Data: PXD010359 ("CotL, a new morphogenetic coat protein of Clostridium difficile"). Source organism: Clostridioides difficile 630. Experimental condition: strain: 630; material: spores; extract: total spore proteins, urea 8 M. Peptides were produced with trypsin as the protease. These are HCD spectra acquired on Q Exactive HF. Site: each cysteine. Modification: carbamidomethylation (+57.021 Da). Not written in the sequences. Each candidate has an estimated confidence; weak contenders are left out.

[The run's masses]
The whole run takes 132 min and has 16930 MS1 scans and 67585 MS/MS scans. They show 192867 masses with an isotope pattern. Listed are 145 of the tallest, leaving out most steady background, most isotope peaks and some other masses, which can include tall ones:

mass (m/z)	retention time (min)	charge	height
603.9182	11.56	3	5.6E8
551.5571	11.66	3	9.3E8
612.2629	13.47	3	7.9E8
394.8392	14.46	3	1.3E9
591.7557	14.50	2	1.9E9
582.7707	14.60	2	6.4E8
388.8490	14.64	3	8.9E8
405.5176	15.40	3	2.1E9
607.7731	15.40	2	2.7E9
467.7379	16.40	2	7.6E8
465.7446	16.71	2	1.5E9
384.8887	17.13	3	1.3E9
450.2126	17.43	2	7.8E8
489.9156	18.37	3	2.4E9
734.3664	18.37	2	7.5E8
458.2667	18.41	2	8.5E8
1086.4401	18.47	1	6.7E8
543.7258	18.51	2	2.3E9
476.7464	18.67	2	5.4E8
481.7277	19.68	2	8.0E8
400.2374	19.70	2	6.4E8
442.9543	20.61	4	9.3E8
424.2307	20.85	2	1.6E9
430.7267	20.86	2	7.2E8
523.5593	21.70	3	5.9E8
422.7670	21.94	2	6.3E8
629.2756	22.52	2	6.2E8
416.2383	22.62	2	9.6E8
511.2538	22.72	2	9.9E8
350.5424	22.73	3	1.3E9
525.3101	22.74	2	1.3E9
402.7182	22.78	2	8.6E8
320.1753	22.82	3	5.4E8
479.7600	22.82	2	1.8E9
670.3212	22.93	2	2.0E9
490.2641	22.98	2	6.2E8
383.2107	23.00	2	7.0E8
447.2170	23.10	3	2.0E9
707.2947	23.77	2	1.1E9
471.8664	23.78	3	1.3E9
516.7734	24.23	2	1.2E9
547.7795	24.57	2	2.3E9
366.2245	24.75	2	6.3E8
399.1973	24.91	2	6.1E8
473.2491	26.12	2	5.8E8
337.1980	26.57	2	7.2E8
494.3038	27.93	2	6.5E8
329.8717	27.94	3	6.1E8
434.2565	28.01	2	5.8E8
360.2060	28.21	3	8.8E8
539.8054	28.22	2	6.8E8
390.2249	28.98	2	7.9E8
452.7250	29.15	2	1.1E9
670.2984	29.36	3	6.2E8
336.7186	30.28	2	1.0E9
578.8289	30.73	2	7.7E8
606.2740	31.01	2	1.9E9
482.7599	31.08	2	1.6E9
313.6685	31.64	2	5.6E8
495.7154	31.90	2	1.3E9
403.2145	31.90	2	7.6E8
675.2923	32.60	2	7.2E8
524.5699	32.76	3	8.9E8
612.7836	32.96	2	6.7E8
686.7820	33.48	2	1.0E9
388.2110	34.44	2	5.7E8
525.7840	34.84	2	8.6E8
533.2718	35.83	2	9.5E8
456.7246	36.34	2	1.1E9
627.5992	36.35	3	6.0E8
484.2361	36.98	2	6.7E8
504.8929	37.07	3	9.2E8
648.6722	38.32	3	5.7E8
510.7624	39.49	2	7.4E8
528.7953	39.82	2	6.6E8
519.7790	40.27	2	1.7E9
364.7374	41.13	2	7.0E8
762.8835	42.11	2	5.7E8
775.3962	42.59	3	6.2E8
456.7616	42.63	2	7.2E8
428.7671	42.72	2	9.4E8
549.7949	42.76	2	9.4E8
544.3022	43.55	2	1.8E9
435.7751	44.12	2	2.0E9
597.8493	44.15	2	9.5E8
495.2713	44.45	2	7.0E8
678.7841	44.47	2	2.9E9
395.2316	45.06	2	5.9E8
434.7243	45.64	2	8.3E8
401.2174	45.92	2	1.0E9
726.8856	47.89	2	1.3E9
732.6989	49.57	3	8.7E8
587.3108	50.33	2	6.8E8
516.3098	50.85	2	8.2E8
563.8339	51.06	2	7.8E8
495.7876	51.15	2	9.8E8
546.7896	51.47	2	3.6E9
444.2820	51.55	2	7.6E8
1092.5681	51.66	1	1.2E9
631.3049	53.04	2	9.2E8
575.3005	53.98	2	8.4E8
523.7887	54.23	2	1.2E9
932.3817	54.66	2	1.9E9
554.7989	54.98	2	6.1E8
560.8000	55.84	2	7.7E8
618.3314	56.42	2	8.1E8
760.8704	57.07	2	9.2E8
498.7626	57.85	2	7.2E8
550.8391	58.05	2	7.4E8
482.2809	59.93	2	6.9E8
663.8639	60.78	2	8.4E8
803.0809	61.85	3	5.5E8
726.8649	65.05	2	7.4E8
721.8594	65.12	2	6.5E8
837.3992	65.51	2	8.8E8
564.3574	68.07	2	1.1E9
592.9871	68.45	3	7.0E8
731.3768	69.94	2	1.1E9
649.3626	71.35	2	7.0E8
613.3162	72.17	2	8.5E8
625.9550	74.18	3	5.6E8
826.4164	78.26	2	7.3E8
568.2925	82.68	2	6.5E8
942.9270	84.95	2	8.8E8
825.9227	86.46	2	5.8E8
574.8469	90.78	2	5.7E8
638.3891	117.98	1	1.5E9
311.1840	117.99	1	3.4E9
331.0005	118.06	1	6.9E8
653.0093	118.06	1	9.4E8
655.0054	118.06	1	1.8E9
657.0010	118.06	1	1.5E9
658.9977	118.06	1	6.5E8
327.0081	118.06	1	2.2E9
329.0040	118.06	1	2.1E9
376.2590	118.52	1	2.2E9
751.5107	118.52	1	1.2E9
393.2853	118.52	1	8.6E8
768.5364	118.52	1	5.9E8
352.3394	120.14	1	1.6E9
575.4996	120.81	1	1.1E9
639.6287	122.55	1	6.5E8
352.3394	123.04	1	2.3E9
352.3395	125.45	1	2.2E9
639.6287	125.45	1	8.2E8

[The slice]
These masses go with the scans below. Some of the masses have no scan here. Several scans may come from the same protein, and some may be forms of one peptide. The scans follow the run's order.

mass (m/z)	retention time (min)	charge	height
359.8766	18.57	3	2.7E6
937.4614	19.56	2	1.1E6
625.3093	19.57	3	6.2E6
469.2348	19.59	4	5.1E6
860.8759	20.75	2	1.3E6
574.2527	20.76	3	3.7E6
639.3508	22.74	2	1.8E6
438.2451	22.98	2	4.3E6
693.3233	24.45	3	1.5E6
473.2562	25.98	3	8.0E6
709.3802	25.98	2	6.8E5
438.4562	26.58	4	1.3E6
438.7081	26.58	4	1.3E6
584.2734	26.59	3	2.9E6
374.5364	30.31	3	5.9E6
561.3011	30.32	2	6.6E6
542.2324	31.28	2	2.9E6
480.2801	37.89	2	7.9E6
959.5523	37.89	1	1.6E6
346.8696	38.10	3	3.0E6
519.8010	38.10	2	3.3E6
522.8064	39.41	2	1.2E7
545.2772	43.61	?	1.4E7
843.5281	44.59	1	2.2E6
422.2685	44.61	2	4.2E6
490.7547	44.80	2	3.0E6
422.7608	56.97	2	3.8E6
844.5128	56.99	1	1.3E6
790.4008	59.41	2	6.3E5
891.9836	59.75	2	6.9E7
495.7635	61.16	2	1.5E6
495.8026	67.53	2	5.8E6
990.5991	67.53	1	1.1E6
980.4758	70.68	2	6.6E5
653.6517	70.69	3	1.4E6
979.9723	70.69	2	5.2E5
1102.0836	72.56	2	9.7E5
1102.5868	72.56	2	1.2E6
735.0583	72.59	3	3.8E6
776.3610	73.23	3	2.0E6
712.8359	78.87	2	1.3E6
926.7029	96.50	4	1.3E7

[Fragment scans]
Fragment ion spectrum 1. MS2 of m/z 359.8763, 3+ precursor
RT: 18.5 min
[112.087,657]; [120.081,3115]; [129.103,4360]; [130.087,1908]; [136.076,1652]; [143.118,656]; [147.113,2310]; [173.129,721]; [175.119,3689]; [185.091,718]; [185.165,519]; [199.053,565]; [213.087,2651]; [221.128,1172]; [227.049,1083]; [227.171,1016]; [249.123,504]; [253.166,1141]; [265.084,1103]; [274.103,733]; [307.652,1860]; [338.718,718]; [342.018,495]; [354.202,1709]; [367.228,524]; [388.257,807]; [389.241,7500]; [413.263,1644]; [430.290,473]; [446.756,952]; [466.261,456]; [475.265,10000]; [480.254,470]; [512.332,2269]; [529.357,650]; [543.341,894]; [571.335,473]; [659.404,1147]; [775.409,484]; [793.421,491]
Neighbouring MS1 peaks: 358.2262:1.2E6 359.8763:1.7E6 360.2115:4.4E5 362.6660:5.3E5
Likeliest peptide: KGDTFVVRR
Assignment confidence: firm, 99%
Other candidates: nothing close
Labelled peaks: 175.119 = y(1); 430.290 = y(3); 529.357 = y(4); 338.718 = y(5)^2; 389.241 = y(6)^2; 446.756 = y(7)^2; 475.265 = y(8)^2; 413.263 = y(3)-NH3; 512.332 = y(4)-NH3; 659.404 = y(5)-NH3; 466.261 = y(8)-H2O^2; 354.202 = p-NH3^3; 221.128 = int TF-CO; 249.123 = int TF; 274.103 = int GDT; 112.087 = imm. R-NH3; 120.081 = imm. F

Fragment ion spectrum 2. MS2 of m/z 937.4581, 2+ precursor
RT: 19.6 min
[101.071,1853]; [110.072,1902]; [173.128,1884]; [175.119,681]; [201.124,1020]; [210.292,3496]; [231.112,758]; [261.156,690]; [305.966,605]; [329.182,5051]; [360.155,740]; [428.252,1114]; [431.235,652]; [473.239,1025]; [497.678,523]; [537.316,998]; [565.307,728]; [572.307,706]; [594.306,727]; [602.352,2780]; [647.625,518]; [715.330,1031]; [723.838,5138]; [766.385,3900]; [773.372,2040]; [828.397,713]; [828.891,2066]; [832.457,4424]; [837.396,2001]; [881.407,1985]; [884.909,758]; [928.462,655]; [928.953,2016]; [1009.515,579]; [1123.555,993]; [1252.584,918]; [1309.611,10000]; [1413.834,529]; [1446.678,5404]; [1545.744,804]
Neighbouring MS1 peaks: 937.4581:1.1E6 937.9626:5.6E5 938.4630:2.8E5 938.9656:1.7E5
Likeliest peptide: SIQVHGENKDTAYAGQR
Assignment confidence: firm, 99%
Other candidates: nothing close
Labelled peaks: 175.119 = y(1); 431.235 = y(4); 594.306 = y(5); 766.385 = y(7); 881.407 = y(8); 1009.515 = y(9); 1123.555 = y(10); 1252.584 = y(11); 1309.611 = y(12); 1446.678 = y(13); 723.838 = y(13)^2; 1545.744 = y(14); 773.372 = y(14)^2; 837.396 = y(15)^2; 201.124 = b(2); 329.182 = b(3); 428.252 = b(4); 565.307 = b(5); 715.330 = y(13)-NH3^2; 828.397 = y(15)-H2O^2; 828.891 = y(15)-NH3^2; 173.128 = a(2); 537.316 = a(5); 928.462 = p-H2O^2; 928.953 = p-NH3^2; 101.071 = imm. Q; 110.072 = imm. H

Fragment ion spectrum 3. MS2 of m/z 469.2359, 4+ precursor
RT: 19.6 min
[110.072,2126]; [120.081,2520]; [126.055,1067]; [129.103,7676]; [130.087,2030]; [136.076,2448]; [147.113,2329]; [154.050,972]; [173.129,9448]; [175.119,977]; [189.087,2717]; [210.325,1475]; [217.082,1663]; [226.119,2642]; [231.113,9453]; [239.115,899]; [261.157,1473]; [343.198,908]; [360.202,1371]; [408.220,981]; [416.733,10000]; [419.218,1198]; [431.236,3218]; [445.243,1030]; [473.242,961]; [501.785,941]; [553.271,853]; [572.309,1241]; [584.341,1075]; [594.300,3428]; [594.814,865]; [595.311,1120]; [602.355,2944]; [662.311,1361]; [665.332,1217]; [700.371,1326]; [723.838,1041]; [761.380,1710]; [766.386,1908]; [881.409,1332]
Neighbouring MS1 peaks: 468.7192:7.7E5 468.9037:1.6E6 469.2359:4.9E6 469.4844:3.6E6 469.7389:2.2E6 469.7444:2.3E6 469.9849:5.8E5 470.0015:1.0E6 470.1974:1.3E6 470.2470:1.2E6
The same neutral mass as scan 2, at another charge and at about the same time. Recurring here: scan 2's y(1), y(4), y(5), y(7), y(8) and y(13)^2.
Likeliest peptide: SIQVHGENKDTAYAGQR
Assignment confidence: firm, 99%
Other candidates: nothing close
Labelled peaks: 175.119 = y(1); 360.202 = y(3); 431.236 = y(4); 594.300 = y(5); 665.332 = y(6); 766.386 = y(7); 881.409 = y(8); 723.838 = y(13)^2; 553.271 = y(10)-H2O^2; 173.129 = a(2); 110.072 = imm. H; 136.076 = imm. Y

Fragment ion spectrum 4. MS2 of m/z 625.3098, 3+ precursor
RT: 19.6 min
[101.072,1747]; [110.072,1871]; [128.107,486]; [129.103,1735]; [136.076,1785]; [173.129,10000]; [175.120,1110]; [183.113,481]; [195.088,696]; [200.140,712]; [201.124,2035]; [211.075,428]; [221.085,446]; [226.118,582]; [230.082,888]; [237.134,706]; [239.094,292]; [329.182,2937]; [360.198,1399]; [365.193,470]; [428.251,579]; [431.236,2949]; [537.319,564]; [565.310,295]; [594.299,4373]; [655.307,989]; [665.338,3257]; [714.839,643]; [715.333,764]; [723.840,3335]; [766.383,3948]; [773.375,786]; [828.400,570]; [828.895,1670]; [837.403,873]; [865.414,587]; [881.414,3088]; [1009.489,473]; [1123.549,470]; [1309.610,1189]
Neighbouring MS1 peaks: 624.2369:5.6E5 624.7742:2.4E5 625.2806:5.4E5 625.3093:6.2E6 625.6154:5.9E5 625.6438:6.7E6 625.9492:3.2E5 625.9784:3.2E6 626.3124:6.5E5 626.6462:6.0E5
Same neutral mass as scan 2, at another charge and at about the same time. Recurring here: that scan's y(5), y(7), y(8), y(10), y(12), y(13)^2, y(14)^2 and y(15)^2.
Likeliest peptide: SIQVHGENKDTAYAGQR
Assignment confidence: firm, 99%
Other candidates: nothing close
Labelled peaks: 175.120 = y(1); 360.198 = y(3); 431.236 = y(4); 594.299 = y(5); 665.338 = y(6); 766.383 = y(7); 881.414 = y(8); 1123.549 = y(10); 1309.610 = y(12); 655.307 = y(12)^2; 723.840 = y(13)^2; 773.375 = y(14)^2; 837.403 = y(15)^2; 201.124 = b(2); 329.182 = b(3); 428.251 = b(4); 565.310 = b(5); 865.414 = b(8); 714.839 = y(13)-H2O^2; 715.333 = y(13)-NH3^2; 828.400 = y(15)-H2O^2; 828.895 = y(15)-NH3^2; 183.113 = b(2)-H2O; 173.129 = a(2); 195.088 = int HG; 237.134 = int VH; 365.193 = int QVH; 101.072 = imm. Q; 110.072 = imm. H; 136.076 = imm. Y

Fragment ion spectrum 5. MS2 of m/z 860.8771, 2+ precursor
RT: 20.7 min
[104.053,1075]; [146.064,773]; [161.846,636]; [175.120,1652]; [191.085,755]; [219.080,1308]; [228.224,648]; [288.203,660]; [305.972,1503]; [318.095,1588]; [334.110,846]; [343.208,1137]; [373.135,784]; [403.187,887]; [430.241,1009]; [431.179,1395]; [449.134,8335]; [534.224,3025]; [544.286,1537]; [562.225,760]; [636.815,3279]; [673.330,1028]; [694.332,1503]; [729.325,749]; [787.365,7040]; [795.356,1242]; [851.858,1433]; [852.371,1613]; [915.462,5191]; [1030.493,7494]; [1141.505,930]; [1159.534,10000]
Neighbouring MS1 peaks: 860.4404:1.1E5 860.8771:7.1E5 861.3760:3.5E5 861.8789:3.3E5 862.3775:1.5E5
Likeliest peptide: MSDDIEDKNENSPAR
Assignment confidence: firm, 99%
Other candidates: nothing close
Labelled peaks: 175.120 = y(1); 343.208 = y(3); 430.241 = y(4); 544.286 = y(5); 673.330 = y(6); 787.365 = y(7); 915.462 = y(8); 1030.493 = y(9); 1159.534 = y(10); 636.815 = y(11)^2; 694.332 = y(12)^2; 795.356 = y(14)^2; 219.080 = b(2); 334.110 = b(3); 449.134 = b(4); 562.225 = b(5); 191.085 = a(2); 534.224 = a(5); 852.371 = p-NH3^2; 318.095 = int SDD; 431.179 = int SDDI; 104.053 = imm. M

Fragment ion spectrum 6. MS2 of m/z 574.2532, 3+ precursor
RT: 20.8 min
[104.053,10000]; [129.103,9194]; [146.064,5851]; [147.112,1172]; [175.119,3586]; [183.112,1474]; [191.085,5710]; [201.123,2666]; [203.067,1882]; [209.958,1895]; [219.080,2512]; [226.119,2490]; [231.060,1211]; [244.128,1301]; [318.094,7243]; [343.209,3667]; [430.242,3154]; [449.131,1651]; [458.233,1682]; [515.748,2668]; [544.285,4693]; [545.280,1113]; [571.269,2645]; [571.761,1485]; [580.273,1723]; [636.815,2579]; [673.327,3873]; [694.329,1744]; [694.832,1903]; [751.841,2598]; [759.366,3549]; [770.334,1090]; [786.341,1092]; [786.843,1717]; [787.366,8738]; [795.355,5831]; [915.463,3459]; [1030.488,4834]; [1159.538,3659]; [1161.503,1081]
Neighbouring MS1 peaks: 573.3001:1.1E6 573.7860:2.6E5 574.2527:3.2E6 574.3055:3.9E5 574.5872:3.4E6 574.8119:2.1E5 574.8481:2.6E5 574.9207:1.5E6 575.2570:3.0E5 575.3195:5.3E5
The same neutral mass as scan 5, in a different charge state and at about the same time. Shared peaks include that scan's y(6), y(7), y(8), y(9), y(10), y(11)^2, y(12)^2 and y(14)^2.
Likeliest peptide: MSDDIEDKNENSPAR
Assignment confidence: firm, 99%
Other candidates: nothing close
Labelled peaks: 175.119 = y(1); 343.209 = y(3); 430.242 = y(4); 544.285 = y(5); 673.327 = y(6); 787.366 = y(7); 915.463 = y(8); 458.233 = y(8)^2; 1030.488 = y(9); 515.748 = y(9)^2; 1159.538 = y(10); 580.273 = y(10)^2; 636.815 = y(11)^2; 694.329 = y(12)^2; 751.841 = y(13)^2; 795.355 = y(14)^2; 219.080 = b(2); 449.131 = b(4); 770.334 = y(7)-NH3; 571.269 = y(10)-H2O^2; 571.761 = y(10)-NH3^2; 786.341 = y(14)-H2O^2; 786.843 = y(14)-NH3^2; 191.085 = a(2); 203.067 = int SD; 231.060 = int DD; 244.128 = int DK; 318.094 = int SDD; 104.053 = imm. M; 694.832 = y(12)^2+i

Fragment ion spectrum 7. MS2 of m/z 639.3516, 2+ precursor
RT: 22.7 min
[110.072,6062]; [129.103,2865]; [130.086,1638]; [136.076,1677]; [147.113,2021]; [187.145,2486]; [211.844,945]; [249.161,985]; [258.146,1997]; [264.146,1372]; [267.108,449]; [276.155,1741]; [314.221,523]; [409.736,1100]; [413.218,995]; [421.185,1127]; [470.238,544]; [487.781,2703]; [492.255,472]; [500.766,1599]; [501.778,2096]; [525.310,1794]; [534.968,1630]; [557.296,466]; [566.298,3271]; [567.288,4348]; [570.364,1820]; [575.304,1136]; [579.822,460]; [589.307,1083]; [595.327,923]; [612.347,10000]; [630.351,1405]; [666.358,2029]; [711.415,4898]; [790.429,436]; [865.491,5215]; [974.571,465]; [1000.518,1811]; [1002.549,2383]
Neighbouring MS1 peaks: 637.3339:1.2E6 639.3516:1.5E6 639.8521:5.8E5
Likeliest peptide: RAGIVDVPGHEK
Assignment confidence: firm, 99%
Other candidates: nothing close
Labelled peaks: 147.113 = y(1); 276.155 = y(2); 413.218 = y(3); 470.238 = y(4); 567.288 = y(5); 666.358 = y(6); 612.347 = b(6); 711.415 = b(7); 865.491 = b(9); 1002.549 = b(10); 501.778 = b(10)^2; 566.298 = b(11)^2; 129.103 = y(1)-H2O; 130.086 = y(1)-NH3; 258.146 = y(2)-H2O; 557.296 = b(11)-H2O^2; 630.351 = p-H2O^2; 267.108 = int HE; 421.185 = int PGHE; 110.072 = imm. H

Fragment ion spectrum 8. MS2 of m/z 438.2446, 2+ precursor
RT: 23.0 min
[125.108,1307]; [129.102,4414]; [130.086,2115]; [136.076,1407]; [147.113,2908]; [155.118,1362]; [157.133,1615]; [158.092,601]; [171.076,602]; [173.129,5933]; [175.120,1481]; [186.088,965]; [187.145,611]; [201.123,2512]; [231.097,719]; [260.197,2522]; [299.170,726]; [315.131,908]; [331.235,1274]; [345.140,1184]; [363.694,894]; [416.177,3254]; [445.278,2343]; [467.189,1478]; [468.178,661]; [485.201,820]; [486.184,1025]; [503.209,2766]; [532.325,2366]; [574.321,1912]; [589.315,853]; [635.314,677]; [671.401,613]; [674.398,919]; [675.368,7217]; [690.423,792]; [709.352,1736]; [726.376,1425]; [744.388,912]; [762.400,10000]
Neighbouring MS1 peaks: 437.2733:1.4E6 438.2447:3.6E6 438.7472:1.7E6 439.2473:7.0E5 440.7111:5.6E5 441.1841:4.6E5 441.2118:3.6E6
Likeliest peptide: LSTENAIK
Assignment confidence: firm, 99%
Other candidates: nothing close
Labelled peaks: 147.113 = y(1); 260.197 = y(2); 331.235 = y(3); 445.278 = y(4); 574.321 = y(5); 675.368 = y(6); 762.400 = y(7); 201.123 = b(2); 129.102 = y(1)-H2O; 130.086 = y(1)-NH3; 744.388 = y(7)-H2O; 173.129 = a(2); 158.092 = int NA-CO; 186.088 = int NA; 231.097 = int TE; 299.170 = int NAI; 315.131 = int ENA; 345.140 = int TEN; 416.177 = int TENA

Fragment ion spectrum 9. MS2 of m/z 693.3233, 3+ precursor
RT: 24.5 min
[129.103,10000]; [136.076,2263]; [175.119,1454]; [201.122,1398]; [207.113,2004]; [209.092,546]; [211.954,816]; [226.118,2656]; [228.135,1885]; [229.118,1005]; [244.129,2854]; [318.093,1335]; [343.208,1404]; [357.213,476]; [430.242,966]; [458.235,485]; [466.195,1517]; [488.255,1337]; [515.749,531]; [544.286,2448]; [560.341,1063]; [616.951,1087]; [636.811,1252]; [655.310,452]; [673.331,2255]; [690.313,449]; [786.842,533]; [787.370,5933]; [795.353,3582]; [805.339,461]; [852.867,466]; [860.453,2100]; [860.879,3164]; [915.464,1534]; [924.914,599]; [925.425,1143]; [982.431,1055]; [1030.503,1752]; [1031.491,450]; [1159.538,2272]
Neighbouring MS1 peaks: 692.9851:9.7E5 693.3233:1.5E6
Likeliest peptide: IDKMSDDIEDKNENSPAR selected as M+1
Assignment confidence: firm, 99%
Other candidates: nothing close
Labelled peaks: 175.119 = y(1); 343.208 = y(3); 430.242 = y(4); 544.286 = y(5); 673.331 = y(6); 787.370 = y(7); 915.464 = y(8); 458.235 = y(8)^2; 1030.503 = y(9); 515.749 = y(9)^2; 1159.538 = y(10); 636.811 = y(11)^2; 795.353 = y(14)^2; 860.879 = y(15)^2; 924.914 = y(16)^2; 616.951 = y(16)^3; 982.431 = y(17)^2; 229.118 = b(2); 357.213 = b(3); 488.255 = b(4); 690.313 = b(6); 805.339 = b(7); 207.113 = y(4)-NH3^2; 655.310 = y(6)-H2O; 786.842 = y(14)-NH3^2; 201.122 = a(2); 244.129 = int DK; 318.093 = int SDD

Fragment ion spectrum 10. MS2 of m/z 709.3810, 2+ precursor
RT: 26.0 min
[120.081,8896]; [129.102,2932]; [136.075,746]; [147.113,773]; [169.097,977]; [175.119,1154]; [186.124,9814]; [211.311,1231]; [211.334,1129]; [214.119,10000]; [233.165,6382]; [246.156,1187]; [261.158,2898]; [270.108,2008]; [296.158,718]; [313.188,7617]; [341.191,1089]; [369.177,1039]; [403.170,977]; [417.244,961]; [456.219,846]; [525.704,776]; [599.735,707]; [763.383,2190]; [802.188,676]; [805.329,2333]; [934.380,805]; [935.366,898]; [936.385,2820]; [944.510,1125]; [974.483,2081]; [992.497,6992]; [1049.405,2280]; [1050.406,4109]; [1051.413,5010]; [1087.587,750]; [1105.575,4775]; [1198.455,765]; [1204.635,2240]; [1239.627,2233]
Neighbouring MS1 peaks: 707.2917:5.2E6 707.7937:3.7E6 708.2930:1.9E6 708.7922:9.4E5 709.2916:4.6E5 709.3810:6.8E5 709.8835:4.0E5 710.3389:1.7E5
Likeliest peptide: NVVIGTAGHIDHGK
Assignment confidence: firm, 99%
Other candidates: nothing close
Labelled peaks: 147.113 = y(1); 341.191 = y(3); 456.219 = y(4); 763.383 = y(7); 992.497 = y(10); 1105.575 = y(11); 1204.635 = y(12); 214.119 = b(2); 313.188 = b(3); 129.102 = y(1)-H2O; 974.483 = y(10)-H2O; 296.158 = b(3)-NH3; 186.124 = a(2)

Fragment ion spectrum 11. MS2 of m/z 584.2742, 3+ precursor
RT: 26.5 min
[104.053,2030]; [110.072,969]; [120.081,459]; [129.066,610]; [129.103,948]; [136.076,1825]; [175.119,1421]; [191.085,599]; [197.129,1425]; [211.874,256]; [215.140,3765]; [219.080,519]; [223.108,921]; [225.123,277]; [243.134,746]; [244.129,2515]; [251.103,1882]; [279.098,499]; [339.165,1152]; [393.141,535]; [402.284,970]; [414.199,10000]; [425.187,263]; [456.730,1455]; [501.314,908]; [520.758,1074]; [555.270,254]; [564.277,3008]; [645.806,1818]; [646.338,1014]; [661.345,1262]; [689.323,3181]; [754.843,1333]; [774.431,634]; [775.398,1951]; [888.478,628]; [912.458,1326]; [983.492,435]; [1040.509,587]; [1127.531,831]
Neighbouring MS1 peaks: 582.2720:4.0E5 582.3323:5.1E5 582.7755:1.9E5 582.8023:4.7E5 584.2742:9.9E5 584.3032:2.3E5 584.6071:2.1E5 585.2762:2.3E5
Likeliest peptide: EIMSYSGAHEEDVKR
Assignment confidence: firm, 99%
Other candidates: nothing close
Labelled peaks: 175.119 = y(1); 402.284 = y(3); 775.398 = y(6); 912.458 = y(7); 456.730 = y(7)^2; 983.492 = y(8); 1040.509 = y(9); 520.758 = y(9)^2; 1127.531 = y(10); 564.277 = y(10)^2; 645.806 = y(11)^2; 689.323 = y(12)^2; 754.843 = y(13)^2; 243.134 = b(2); 555.270 = y(10)-H2O^2; 225.123 = b(2)-H2O; 215.140 = a(2); 129.066 = int GA; 191.085 = int MS-CO; 219.080 = int MS; 223.108 = int SY-CO; 251.103 = int SY; 104.053 = imm. M; 110.072 = imm. H; 136.076 = imm. Y

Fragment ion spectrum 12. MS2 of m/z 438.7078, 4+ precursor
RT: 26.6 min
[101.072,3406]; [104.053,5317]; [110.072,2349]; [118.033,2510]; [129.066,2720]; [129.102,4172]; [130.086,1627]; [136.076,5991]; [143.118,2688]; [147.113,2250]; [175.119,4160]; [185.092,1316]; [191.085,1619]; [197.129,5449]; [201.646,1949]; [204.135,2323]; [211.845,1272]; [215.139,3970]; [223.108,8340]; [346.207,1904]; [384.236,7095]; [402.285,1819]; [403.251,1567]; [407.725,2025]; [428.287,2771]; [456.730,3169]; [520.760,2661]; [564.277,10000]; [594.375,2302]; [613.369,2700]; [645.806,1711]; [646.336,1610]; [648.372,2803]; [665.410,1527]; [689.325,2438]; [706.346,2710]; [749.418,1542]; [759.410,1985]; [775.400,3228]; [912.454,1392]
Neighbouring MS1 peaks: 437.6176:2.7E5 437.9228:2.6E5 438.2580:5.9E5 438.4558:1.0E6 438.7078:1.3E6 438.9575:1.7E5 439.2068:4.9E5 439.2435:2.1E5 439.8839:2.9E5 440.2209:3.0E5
Likeliest peptide: EIMSYSGAHEEDVKR selected as M+1
Assignment confidence: firm, 99%
Other candidates: nothing close
Labelled peaks: 175.119 = y(1); 402.285 = y(3); 201.646 = y(3)^2; 775.400 = y(6); 912.454 = y(7); 456.730 = y(7)^2; 520.760 = y(9)^2; 564.277 = y(10)^2; 645.806 = y(11)^2; 689.325 = y(12)^2; 215.139 = a(2); 101.072 = int GA-CO; 129.066 = int GA; 104.053 = imm. M; 110.072 = imm. H; 136.076 = imm. Y

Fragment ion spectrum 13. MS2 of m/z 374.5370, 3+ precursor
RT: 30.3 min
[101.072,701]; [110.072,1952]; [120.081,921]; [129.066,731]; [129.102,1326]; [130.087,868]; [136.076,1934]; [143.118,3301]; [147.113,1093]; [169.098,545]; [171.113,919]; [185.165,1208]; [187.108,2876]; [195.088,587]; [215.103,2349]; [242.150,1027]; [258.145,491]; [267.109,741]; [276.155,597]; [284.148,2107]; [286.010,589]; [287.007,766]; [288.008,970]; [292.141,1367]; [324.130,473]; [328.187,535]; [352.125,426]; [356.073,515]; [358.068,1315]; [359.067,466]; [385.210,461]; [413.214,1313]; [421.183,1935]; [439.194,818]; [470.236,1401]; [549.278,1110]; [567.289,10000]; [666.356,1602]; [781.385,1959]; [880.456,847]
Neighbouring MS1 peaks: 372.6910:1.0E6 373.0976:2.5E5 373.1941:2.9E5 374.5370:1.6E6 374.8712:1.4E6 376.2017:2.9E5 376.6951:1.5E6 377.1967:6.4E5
Compared with scan 7, the neutral mass is about 156.10 Da lighter. Shared peaks include scan 7's y(1), y(2), y(3), y(4), y(5) and y(6).
Likeliest peptide: AGIVDVPGHEK
Assignment confidence: firm, 99%
Other candidates: nothing close
Labelled peaks: 147.113 = y(1); 276.155 = y(2); 413.214 = y(3); 470.236 = y(4); 567.289 = y(5); 284.148 = y(5)^2; 666.356 = y(6); 781.385 = y(7); 880.456 = y(8); 129.066 = b(2); 242.150 = b(3); 129.102 = y(1)-H2O; 130.087 = y(1)-NH3; 258.145 = y(2)-H2O; 549.278 = y(5)-H2O; 101.072 = a(2); 143.118 = int GI-CO; 171.113 = int GI; 187.108 = int VD-CO; 195.088 = int GH; 215.103 = int VD; 267.109 = int HE; 292.141 = int PGH; 324.130 = int GHE; 328.187 = int IVD; 385.210 = int GIVD; 421.183 = int PGHE; 110.072 = imm. H

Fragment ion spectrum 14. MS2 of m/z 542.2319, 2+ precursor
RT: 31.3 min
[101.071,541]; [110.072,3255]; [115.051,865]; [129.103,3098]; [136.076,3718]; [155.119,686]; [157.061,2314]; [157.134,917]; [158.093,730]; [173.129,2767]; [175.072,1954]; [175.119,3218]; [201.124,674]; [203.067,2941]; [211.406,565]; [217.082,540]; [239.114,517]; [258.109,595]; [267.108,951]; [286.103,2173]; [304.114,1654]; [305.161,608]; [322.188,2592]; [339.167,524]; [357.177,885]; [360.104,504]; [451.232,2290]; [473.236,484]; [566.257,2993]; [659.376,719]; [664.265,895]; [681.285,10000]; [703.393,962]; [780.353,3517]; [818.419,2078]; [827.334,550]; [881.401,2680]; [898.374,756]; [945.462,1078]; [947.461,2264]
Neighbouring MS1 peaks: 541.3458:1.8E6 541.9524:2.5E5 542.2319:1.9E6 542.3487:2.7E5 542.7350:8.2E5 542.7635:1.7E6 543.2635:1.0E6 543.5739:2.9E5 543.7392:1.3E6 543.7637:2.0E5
Likeliest peptide: SDTVDDEFR
Assignment confidence: firm, 99%
Other candidates: nothing close
Labelled peaks: 175.119 = y(1); 322.188 = y(2); 451.232 = y(3); 566.257 = y(4); 681.285 = y(5); 780.353 = y(6); 881.401 = y(7); 203.067 = b(2); 304.114 = b(3); 158.093 = y(1)-NH3; 305.161 = y(2)-NH3; 286.103 = b(3)-H2O; 175.072 = a(2); 173.129 = int TV-CO; 201.124 = int TV; 217.082 = int DT; 360.104 = int DDE

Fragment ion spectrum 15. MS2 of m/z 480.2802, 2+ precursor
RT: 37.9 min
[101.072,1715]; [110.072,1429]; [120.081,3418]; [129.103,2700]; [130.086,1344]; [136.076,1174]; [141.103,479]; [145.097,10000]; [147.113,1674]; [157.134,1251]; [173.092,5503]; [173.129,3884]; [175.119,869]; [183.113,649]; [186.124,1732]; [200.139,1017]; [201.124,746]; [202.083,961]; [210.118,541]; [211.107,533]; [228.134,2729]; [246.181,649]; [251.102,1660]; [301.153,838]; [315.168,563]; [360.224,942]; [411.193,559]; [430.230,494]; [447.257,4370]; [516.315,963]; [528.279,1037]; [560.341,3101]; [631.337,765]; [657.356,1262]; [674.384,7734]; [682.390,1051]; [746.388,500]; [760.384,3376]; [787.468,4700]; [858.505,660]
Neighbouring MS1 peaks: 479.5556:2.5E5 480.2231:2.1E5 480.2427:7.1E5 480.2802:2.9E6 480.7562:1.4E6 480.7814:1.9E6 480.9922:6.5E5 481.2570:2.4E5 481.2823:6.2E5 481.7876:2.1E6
Likeliest peptide: TAINISNVK
Assignment confidence: firm, 99%
Other candidates: nothing close
Labelled peaks: 147.113 = y(1); 246.181 = y(2); 360.224 = y(3); 447.257 = y(4); 560.341 = y(5); 674.384 = y(6); 787.468 = y(7); 858.505 = y(8); 173.092 = b(2); 129.103 = y(1)-H2O; 130.086 = y(1)-NH3; 430.230 = y(4)-NH3; 657.356 = y(6)-NH3; 145.097 = a(2); 173.129 = int IS-CO; 183.113 = int IS-H2O; 200.139 = int IN-CO; 201.124 = int IS; 202.083 = int SN; 228.134 = int IN; 301.153 = int SNV; 315.168 = int NIS

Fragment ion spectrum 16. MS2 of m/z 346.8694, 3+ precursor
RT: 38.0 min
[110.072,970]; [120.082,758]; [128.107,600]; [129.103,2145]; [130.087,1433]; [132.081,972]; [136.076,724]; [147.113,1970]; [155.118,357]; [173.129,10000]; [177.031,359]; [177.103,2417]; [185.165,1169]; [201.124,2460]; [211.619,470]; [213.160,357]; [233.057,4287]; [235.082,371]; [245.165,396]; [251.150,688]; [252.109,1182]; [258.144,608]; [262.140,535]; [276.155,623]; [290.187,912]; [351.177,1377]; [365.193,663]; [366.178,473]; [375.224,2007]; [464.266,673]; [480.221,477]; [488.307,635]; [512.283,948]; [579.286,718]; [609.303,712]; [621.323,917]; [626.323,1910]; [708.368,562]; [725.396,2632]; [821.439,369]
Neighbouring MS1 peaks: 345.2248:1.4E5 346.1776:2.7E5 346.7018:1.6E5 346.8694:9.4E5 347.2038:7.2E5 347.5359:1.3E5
Likeliest peptide: LSLVNHLDK
Assignment confidence: firm, 99%
Other candidates: nothing close
Labelled peaks: 147.113 = y(1); 262.140 = y(2); 375.224 = y(3); 512.283 = y(4); 626.323 = y(5); 725.396 = y(6); 201.124 = b(2); 129.103 = y(1)-H2O; 130.087 = y(1)-NH3; 609.303 = y(5)-NH3; 708.368 = y(6)-NH3; 173.129 = a(2); 185.165 = int LV-CO; 213.160 = int LV; 251.150 = int HL; 252.109 = int NH; 351.177 = int VNH; 365.193 = int NHL; 366.178 = int HLD; 464.266 = int LVNH; 480.221 = int NHLD; 110.072 = imm. H

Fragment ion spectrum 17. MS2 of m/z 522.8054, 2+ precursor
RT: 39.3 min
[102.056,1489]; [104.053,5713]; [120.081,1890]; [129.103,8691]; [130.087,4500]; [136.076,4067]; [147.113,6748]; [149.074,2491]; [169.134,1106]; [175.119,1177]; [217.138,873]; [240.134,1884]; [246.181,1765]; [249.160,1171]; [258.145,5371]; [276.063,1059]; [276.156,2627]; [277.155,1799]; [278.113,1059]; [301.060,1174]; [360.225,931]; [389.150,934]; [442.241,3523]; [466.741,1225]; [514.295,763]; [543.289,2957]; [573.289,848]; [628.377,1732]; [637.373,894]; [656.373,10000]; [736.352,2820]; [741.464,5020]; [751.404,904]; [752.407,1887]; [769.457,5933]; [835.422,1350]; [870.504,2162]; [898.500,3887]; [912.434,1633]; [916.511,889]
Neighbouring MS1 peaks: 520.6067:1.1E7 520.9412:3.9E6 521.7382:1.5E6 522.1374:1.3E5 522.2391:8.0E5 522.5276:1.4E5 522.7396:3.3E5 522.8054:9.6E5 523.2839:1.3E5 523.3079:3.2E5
Likeliest peptide: RGIDTLIEK
Assignment confidence: good, 90%
Other candidates: nothing close
Labelled peaks: 147.113 = y(1); 276.156 = y(2); 442.241 = b(4); 543.289 = b(5); 656.373 = b(6); 769.457 = b(7); 898.500 = b(8); 129.103 = y(1)-H2O; 130.087 = y(1)-NH3; 258.145 = y(2)-H2O; 628.377 = a(6); 741.464 = a(7); 870.504 = a(8); 514.295 = p-NH3^2; 102.056 = imm. E

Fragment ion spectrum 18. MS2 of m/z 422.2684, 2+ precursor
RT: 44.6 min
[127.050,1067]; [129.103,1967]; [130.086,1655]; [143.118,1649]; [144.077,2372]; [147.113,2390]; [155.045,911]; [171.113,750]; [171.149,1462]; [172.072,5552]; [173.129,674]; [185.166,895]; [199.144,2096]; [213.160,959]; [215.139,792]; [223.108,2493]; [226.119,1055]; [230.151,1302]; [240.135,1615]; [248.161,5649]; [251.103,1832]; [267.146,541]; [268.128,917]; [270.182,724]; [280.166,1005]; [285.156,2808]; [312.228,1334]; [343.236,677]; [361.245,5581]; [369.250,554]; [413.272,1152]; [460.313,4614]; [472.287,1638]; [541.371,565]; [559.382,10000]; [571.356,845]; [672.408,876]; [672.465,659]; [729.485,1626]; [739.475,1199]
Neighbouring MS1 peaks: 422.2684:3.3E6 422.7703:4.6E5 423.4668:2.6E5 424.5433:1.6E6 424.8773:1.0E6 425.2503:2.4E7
Likeliest peptide: NGIVVLTK
Assignment confidence: firm, 99%
Other candidates: nothing close
Labelled peaks: 147.113 = y(1); 248.161 = y(2); 361.245 = y(3); 460.313 = y(4); 559.382 = y(5); 672.465 = y(6); 729.485 = y(7); 172.072 = b(2); 285.156 = b(3); 129.103 = y(1)-H2O; 130.086 = y(1)-NH3; 230.151 = y(2)-H2O; 343.236 = y(3)-H2O; 541.371 = y(5)-H2O; 155.045 = b(2)-NH3; 267.146 = b(3)-H2O; 268.128 = b(3)-NH3; 144.077 = a(2); 143.118 = int GI-CO; 171.113 = int GI; 171.149 = int VV-CO; 185.166 = int IV-CO; 199.144 = int VV; 213.160 = int IV; 215.139 = int LT; 270.182 = int GIV; 312.228 = int IVV; 369.250 = int GIVV

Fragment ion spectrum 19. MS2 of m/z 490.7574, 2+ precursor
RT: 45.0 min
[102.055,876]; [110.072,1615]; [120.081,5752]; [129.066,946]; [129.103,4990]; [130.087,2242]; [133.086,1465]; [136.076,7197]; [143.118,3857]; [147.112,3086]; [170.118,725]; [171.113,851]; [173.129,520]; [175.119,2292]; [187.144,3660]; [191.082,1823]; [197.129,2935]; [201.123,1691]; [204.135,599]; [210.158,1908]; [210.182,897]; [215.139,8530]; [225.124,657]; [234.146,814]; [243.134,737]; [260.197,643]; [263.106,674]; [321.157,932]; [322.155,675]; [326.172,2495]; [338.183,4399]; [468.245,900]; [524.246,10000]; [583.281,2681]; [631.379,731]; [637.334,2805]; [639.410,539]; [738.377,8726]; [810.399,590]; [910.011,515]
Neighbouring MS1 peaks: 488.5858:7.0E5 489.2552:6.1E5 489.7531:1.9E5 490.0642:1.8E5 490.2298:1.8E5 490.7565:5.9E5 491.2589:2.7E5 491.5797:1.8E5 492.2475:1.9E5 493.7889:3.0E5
Likeliest peptide: EITLGEYR
Assignment confidence: good, 90%
Other candidates: nothing close
Labelled peaks: 175.119 = y(1); 338.183 = y(2); 524.246 = y(4); 637.334 = y(5); 738.377 = y(6); 243.134 = b(2); 321.157 = y(2)-NH3; 225.124 = b(2)-H2O; 326.172 = b(3)-H2O; 102.055 = a(1); 215.139 = a(2); 143.118 = int LG-CO; 171.113 = int LG; 136.076 = imm. Y

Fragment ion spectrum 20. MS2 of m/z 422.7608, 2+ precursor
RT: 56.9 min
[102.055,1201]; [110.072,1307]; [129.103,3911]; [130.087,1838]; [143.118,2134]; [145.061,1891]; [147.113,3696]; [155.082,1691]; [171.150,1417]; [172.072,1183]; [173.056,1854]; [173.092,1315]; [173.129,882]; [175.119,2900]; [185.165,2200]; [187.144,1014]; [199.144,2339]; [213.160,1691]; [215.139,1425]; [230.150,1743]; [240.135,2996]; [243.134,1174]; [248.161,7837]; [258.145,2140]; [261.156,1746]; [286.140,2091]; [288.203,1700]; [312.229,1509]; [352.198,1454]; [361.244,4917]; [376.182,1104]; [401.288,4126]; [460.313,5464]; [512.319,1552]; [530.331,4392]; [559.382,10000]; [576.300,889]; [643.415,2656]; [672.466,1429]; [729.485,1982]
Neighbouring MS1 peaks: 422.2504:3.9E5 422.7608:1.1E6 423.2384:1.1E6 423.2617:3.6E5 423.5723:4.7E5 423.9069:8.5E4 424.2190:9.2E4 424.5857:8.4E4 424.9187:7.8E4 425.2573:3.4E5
Relative to scan 18, the neutral mass is about 0.98 Da heavier. Recurring here: scan 18's y(1), y(2), y(3), y(4), y(5), y(6) and y(7). Moved by the same mass: that scan's b(2) to 173.056, b(3) to 286.140.
Likeliest peptide: N[Deamidated]GIVVLTK
Assignment confidence: firm, 99%
Other candidates: nothing close
Labelled peaks: 147.113 = y(1); 248.161 = y(2); 361.244 = y(3); 460.313 = y(4); 559.382 = y(5); 672.466 = y(6); 729.485 = y(7); 173.056 = b(2); 286.140 = b(3); 129.103 = y(1)-H2O; 130.087 = y(1)-NH3; 230.150 = y(2)-H2O; 145.061 = a(2); 258.145 = a(3); 171.150 = int VV-CO; 185.165 = int IV-CO; 187.144 = int LT-CO; 199.144 = int VV; 213.160 = int IV; 215.139 = int LT; 312.229 = int IVV

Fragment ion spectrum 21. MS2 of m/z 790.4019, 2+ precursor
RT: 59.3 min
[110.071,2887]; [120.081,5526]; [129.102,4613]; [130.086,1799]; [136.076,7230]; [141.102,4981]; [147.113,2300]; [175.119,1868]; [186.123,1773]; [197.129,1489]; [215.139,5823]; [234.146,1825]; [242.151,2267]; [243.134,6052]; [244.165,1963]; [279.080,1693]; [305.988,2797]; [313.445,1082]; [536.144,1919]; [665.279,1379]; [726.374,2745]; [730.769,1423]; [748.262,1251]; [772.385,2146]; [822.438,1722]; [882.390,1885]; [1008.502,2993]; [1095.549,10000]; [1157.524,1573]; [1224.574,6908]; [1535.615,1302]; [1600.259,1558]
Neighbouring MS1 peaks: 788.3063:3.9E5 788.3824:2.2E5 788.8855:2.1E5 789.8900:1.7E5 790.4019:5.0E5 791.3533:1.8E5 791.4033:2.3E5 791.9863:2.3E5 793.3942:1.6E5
Likeliest peptide: ELIESGESGYVQLR
Assignment confidence: good, 90%
Other candidates: nothing close
Labelled peaks: 175.119 = y(1); 822.438 = y(7); 1008.502 = y(9); 1095.549 = y(10); 1224.574 = y(11); 243.134 = b(2); 215.139 = a(2); 242.151 = int QL; 136.076 = imm. Y

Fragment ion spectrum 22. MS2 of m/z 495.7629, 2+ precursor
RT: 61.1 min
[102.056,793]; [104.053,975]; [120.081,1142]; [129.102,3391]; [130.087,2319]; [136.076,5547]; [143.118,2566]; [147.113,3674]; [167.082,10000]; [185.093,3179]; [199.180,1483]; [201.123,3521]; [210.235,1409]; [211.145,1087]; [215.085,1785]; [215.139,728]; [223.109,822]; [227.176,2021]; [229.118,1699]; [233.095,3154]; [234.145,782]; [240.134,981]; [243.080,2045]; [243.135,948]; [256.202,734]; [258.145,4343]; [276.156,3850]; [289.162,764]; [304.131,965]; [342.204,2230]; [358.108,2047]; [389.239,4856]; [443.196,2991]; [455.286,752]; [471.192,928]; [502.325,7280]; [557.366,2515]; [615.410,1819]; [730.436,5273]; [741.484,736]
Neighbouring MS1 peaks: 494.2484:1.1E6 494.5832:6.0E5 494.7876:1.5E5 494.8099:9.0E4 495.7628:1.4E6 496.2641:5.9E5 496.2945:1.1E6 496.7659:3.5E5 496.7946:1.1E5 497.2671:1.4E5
Likeliest peptide: EMDILLEK
Assignment confidence: firm, 99%
Other candidates: nothing close
Labelled peaks: 147.113 = y(1); 276.156 = y(2); 389.239 = y(3); 502.325 = y(4); 615.410 = y(5); 730.436 = y(6); 129.102 = y(1)-H2O; 130.087 = y(1)-NH3; 258.145 = y(2)-H2O; 243.080 = b(2)-H2O; 358.108 = b(3)-H2O; 471.192 = b(4)-H2O; 102.056 = a(1); 233.095 = a(2); 199.180 = int IL-CO; 201.123 = int DI-CO; 215.139 = int LE-CO; 227.176 = int IL; 229.118 = int DI; 243.135 = int LE; 342.204 = int DIL; 455.286 = int DILL; 104.053 = imm. M

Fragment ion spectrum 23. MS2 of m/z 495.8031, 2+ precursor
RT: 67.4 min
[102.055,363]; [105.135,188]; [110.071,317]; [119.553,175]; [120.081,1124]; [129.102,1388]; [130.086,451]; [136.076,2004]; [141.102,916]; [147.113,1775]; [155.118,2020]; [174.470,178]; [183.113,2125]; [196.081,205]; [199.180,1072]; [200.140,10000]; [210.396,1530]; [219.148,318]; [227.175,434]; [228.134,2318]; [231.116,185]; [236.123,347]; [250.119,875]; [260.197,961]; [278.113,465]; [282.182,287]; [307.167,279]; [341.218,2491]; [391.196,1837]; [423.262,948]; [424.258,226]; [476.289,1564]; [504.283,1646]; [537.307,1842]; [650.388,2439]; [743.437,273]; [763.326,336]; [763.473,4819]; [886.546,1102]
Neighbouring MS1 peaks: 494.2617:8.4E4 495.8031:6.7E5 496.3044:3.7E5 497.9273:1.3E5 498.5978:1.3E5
Likeliest peptide: NILINYIK
Assignment confidence: firm, 99%
Other candidates: nothing close
Labelled peaks: 147.113 = y(1); 260.197 = y(2); 423.262 = y(3); 537.307 = y(4); 650.388 = y(5); 763.473 = y(6); 228.134 = b(2); 341.218 = b(3); 129.102 = y(1)-H2O; 130.086 = y(1)-NH3; 200.140 = a(2); 199.180 = int IL-CO; 227.175 = int IL; 250.119 = int NY-CO; 278.113 = int NY; 391.196 = int INY; 504.283 = int LINY; 136.076 = imm. Y

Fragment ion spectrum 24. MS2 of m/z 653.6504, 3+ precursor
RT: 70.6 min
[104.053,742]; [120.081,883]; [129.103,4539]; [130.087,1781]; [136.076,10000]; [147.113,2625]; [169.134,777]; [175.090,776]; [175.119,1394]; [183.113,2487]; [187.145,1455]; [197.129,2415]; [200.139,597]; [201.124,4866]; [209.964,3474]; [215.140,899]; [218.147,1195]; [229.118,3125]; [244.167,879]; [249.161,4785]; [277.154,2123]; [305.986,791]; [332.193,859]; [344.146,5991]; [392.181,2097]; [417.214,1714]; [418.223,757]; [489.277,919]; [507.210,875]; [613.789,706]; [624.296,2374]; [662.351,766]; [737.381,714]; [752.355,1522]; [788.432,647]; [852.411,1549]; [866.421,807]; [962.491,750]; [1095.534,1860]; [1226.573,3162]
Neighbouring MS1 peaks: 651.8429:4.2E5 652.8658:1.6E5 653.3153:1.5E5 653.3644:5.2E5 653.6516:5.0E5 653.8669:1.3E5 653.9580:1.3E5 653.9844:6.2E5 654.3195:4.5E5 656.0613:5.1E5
Likeliest peptide: LDDLYIMDKDIYENAK
Assignment confidence: firm, 99%
Other candidates: nothing close
Labelled peaks: 147.113 = y(1); 218.147 = y(2); 332.193 = y(3); 624.296 = y(5); 737.381 = y(6); 852.411 = y(7); 1095.534 = y(9); 1226.573 = y(10); 613.789 = y(10)^2; 229.118 = b(2); 344.146 = b(3); 129.103 = y(1)-H2O; 130.087 = y(1)-NH3; 200.139 = y(2)-H2O; 962.491 = y(8)-H2O; 201.124 = a(2); 249.161 = int LY-CO; 277.154 = int LY; 392.181 = int DLY; 507.210 = int DDLY; 104.053 = imm. M; 136.076 = imm. Y

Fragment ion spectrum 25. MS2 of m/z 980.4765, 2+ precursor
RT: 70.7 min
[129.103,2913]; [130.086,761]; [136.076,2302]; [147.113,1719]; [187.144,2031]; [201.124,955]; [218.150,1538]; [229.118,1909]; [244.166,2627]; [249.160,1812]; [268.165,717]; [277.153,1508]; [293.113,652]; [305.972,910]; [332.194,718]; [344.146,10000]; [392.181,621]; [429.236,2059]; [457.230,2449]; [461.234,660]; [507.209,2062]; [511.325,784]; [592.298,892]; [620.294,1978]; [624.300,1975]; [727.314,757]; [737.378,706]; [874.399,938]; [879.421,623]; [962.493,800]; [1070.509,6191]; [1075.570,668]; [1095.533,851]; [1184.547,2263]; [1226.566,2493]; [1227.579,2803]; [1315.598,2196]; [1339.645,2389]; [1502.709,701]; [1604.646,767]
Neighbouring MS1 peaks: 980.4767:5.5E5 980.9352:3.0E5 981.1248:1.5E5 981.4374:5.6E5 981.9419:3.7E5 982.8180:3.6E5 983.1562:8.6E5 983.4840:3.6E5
Likeliest peptide: LDDLYIMDKDIYENAK selected as M+1
Assignment confidence: firm, 99%
Other candidates: nothing close
Labelled peaks: 147.113 = y(1); 218.150 = y(2); 332.194 = y(3); 461.234 = y(4); 624.300 = y(5); 737.378 = y(6); 1095.533 = y(9); 1226.566 = y(10); 1339.645 = y(11); 1502.709 = y(12); 229.118 = b(2); 344.146 = b(3); 457.230 = b(4); 620.294 = b(5); 129.103 = y(1)-H2O; 130.086 = y(1)-NH3; 962.493 = y(8)-H2O; 201.124 = a(2); 429.236 = a(4); 592.298 = a(5); 249.160 = int LY-CO; 277.153 = int LY; 293.113 = int YE; 392.181 = int DLY; 507.209 = int DDLY; 136.076 = imm. Y; 1227.579 = y(10)+i

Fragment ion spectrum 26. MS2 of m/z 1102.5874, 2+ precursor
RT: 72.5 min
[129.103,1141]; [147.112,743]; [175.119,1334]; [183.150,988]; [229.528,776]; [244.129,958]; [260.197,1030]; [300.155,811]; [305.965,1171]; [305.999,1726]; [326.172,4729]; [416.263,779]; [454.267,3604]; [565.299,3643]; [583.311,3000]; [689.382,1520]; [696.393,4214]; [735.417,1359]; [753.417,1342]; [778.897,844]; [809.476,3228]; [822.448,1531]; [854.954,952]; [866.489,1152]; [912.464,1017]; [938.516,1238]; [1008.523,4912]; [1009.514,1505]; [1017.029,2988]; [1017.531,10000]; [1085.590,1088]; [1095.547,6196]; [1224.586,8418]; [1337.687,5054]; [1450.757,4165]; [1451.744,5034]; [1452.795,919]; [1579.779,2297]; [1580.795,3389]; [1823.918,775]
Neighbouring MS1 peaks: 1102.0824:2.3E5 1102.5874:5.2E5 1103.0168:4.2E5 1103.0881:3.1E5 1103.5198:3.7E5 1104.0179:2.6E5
Likeliest peptide: AVPLDKELIESGESGYVQLR selected as M+1
Assignment confidence: firm, 99%
Other candidates: nothing close
Labelled peaks: 175.119 = y(1); 416.263 = y(3); 735.417 = y(6); 822.448 = y(7); 1008.523 = y(9); 1095.547 = y(10); 1224.586 = y(11); 1337.687 = y(12); 1450.757 = y(13); 1017.029 = y(18)^2; 753.417 = b(7); 1451.744 = b(14)-NH3; 244.129 = int DK; 326.172 = int PLD; 454.267 = int PLDK; 583.311 = int PLDKE; 696.393 = int PLDKEL; 1017.531 = y(18)^2+i

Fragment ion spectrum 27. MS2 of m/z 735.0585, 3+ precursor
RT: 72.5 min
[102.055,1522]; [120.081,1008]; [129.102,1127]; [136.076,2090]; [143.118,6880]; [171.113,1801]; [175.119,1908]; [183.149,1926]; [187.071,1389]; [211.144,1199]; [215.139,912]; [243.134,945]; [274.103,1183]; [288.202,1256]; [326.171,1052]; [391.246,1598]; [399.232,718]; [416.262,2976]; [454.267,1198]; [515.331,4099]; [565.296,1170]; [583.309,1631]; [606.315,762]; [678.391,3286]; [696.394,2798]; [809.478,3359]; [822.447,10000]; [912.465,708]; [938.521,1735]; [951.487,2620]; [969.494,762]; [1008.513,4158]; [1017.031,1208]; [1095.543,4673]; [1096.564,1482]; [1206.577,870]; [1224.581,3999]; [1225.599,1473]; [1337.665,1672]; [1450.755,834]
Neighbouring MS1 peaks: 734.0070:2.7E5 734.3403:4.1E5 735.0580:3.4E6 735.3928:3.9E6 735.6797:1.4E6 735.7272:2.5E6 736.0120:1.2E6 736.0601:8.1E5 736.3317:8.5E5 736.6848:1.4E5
Against scan 21, this peptide measures about 623.36 Da heavier. Recurring here: scan 21's y(1), y(7), y(9), y(10) and y(11).
Likeliest peptide: AVPLDKELIESGESGYVQLR
Assignment confidence: firm, 99%
Other candidates: nothing close
Labelled peaks: 175.119 = y(1); 288.202 = y(2); 416.262 = y(3); 515.331 = y(4); 678.391 = y(5); 822.447 = y(7); 951.487 = y(8); 1008.513 = y(9); 1095.543 = y(10); 1224.581 = y(11); 1337.665 = y(12); 1450.755 = y(13); 1017.031 = y(18)^2; 171.113 = b(2); 399.232 = y(3)-NH3; 1206.577 = y(11)-H2O; 143.118 = a(2); 183.149 = int PL-CO; 187.071 = int GE; 211.144 = int PL; 215.139 = int EL-CO; 243.134 = int EL; 274.103 = int ESG; 326.171 = int PLD; 454.267 = int PLDK; 583.309 = int PLDKE; 696.394 = int PLDKEL; 102.055 = imm. E; 136.076 = imm. Y

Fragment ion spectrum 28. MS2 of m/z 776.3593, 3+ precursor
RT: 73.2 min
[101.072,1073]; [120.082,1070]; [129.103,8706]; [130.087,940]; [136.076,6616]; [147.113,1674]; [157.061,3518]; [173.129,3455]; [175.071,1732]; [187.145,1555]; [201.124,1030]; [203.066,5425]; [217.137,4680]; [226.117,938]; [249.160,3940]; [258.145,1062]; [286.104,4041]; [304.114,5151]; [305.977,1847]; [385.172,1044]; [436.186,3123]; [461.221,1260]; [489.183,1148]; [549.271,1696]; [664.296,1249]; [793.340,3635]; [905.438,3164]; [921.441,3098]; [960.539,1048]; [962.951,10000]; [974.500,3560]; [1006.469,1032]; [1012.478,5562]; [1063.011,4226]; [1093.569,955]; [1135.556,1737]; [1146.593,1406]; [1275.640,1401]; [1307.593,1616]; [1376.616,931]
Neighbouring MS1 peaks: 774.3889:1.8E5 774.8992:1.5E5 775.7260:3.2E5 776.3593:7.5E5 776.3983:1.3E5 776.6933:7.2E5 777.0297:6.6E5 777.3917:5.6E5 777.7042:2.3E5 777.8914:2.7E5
Likeliest peptide: SDTVDDEFRELVKEDICEK
Assignment confidence: firm, 99%
Other candidates: nothing close
Labelled peaks: 147.113 = y(1); 436.186 = y(3); 549.271 = y(4); 664.296 = y(5); 793.340 = y(6); 921.441 = y(7); 461.221 = y(7)^2; 905.438 = y(14)^2; 962.951 = y(15)^2; 1012.478 = y(16)^2; 1063.011 = y(17)^2; 203.066 = b(2); 304.114 = b(3); 129.103 = y(1)-H2O; 130.087 = y(1)-NH3; 258.145 = y(2)-H2O; 286.104 = b(3)-H2O; 385.172 = b(4)-H2O; 175.071 = a(2); 173.129 = int TV-CO; 201.124 = int TV; 120.082 = imm. F

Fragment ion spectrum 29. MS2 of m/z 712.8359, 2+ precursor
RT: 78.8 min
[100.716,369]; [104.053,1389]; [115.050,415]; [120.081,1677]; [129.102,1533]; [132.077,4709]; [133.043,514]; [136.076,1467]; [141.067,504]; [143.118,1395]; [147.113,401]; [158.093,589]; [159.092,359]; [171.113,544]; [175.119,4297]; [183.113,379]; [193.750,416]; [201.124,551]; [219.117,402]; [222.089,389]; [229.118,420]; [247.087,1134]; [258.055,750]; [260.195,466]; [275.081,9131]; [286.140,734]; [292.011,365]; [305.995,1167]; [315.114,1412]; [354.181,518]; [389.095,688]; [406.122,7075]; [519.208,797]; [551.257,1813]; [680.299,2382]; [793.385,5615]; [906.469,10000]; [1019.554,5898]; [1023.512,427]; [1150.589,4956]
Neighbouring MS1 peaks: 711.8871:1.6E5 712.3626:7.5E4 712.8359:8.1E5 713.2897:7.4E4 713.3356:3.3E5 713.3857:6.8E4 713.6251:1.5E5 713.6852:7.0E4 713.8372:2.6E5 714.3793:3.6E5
Likeliest peptide: NCMIILENFDR
Assignment confidence: firm, 99%
Other candidates: nothing close
Labelled peaks: 175.119 = y(1); 551.257 = y(4); 680.299 = y(5); 793.385 = y(6); 906.469 = y(7); 1019.554 = y(8); 1150.589 = y(9); 275.081 = b(2); 406.122 = b(3); 519.208 = b(4); 158.093 = y(1)-NH3; 258.055 = b(2)-NH3; 389.095 = b(3)-NH3; 247.087 = a(2); 104.053 = imm. M; 120.081 = imm. F; 133.043 = imm. C(cam)

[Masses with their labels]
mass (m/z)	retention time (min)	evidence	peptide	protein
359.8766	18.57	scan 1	KGDTFVVRR	selB
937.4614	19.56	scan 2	SIQVHGENKDTAYAGQR	selB
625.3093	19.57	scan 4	SIQVHGENKDTAYAGQR	selB
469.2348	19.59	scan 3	SIQVHGENKDTAYAGQR	selB
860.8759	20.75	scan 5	MSDDIEDKNENSPAR	selB
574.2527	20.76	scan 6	MSDDIEDKNENSPAR	selB
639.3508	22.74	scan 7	RAGIVDVPGHEK	selB
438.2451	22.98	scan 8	LSTENAIK	selB
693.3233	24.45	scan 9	IDKMSDDIEDKNENSPAR selected as M+1	selB
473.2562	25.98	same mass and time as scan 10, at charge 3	NVVIGTAGHIDHGK	selB
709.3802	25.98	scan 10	NVVIGTAGHIDHGK	selB
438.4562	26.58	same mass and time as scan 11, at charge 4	EIMSYSGAHEEDVKR	selB
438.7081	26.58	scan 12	EIMSYSGAHEEDVKR selected as M+1	selB
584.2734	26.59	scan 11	EIMSYSGAHEEDVKR	selB
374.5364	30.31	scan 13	AGIVDVPGHEK	selB
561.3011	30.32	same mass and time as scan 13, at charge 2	AGIVDVPGHEK	selB
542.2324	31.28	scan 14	SDTVDDEFR	selB
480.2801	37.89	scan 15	TAINISNVK	selB
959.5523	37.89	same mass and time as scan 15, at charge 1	TAINISNVK	selB
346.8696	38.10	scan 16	LSLVNHLDK	selB
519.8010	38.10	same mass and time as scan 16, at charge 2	LSLVNHLDK	selB
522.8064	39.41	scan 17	RGIDTLIEK	selB
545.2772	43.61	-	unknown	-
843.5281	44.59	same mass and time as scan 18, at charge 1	NGIVVLTK	selB
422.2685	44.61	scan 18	NGIVVLTK	selB
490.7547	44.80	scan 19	EITLGEYR	selB
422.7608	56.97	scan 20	N[Deamidated]GIVVLTK	selB
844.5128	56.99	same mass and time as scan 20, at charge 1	N[Deamidated]GIVVLTK	selB
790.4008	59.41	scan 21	ELIESGESGYVQLR	selB
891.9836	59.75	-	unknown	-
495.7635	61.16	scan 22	EMDILLEK	selB
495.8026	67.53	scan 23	NILINYIK	selB
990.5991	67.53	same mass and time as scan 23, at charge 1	NILINYIK	selB
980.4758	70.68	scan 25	LDDLYIMDKDIYENAK selected as M+1	selB
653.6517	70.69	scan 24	LDDLYIMDKDIYENAK	selB
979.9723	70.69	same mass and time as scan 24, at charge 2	LDDLYIMDKDIYENAK	selB
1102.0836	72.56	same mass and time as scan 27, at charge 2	AVPLDKELIESGESGYVQLR	selB
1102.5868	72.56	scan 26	AVPLDKELIESGESGYVQLR selected as M+1	selB
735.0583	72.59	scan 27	AVPLDKELIESGESGYVQLR	selB
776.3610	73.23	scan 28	SDTVDDEFRELVKEDICEK	selB
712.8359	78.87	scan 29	NCMIILENFDR	selB
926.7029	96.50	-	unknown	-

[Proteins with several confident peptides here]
- Scans 1, 2, 3, 4, 5, 6, 7, 8, 9, 10, 11, 12, 13, 14, 15, 16, 17, 18, 19, 20, 21, 22, 23, 24, 25, 26, 27, 28 and 29: 22 peptides of Selenocysteine-specific elongation factor (selB, Q182I0). These scans cover residues 3-16, 55-66, 109-135, 155-181, 225-250, 276-284, 305-324, 333-341, 400-414, 479-494, 560-583, 587-594 and 603-613 of its 627 residues.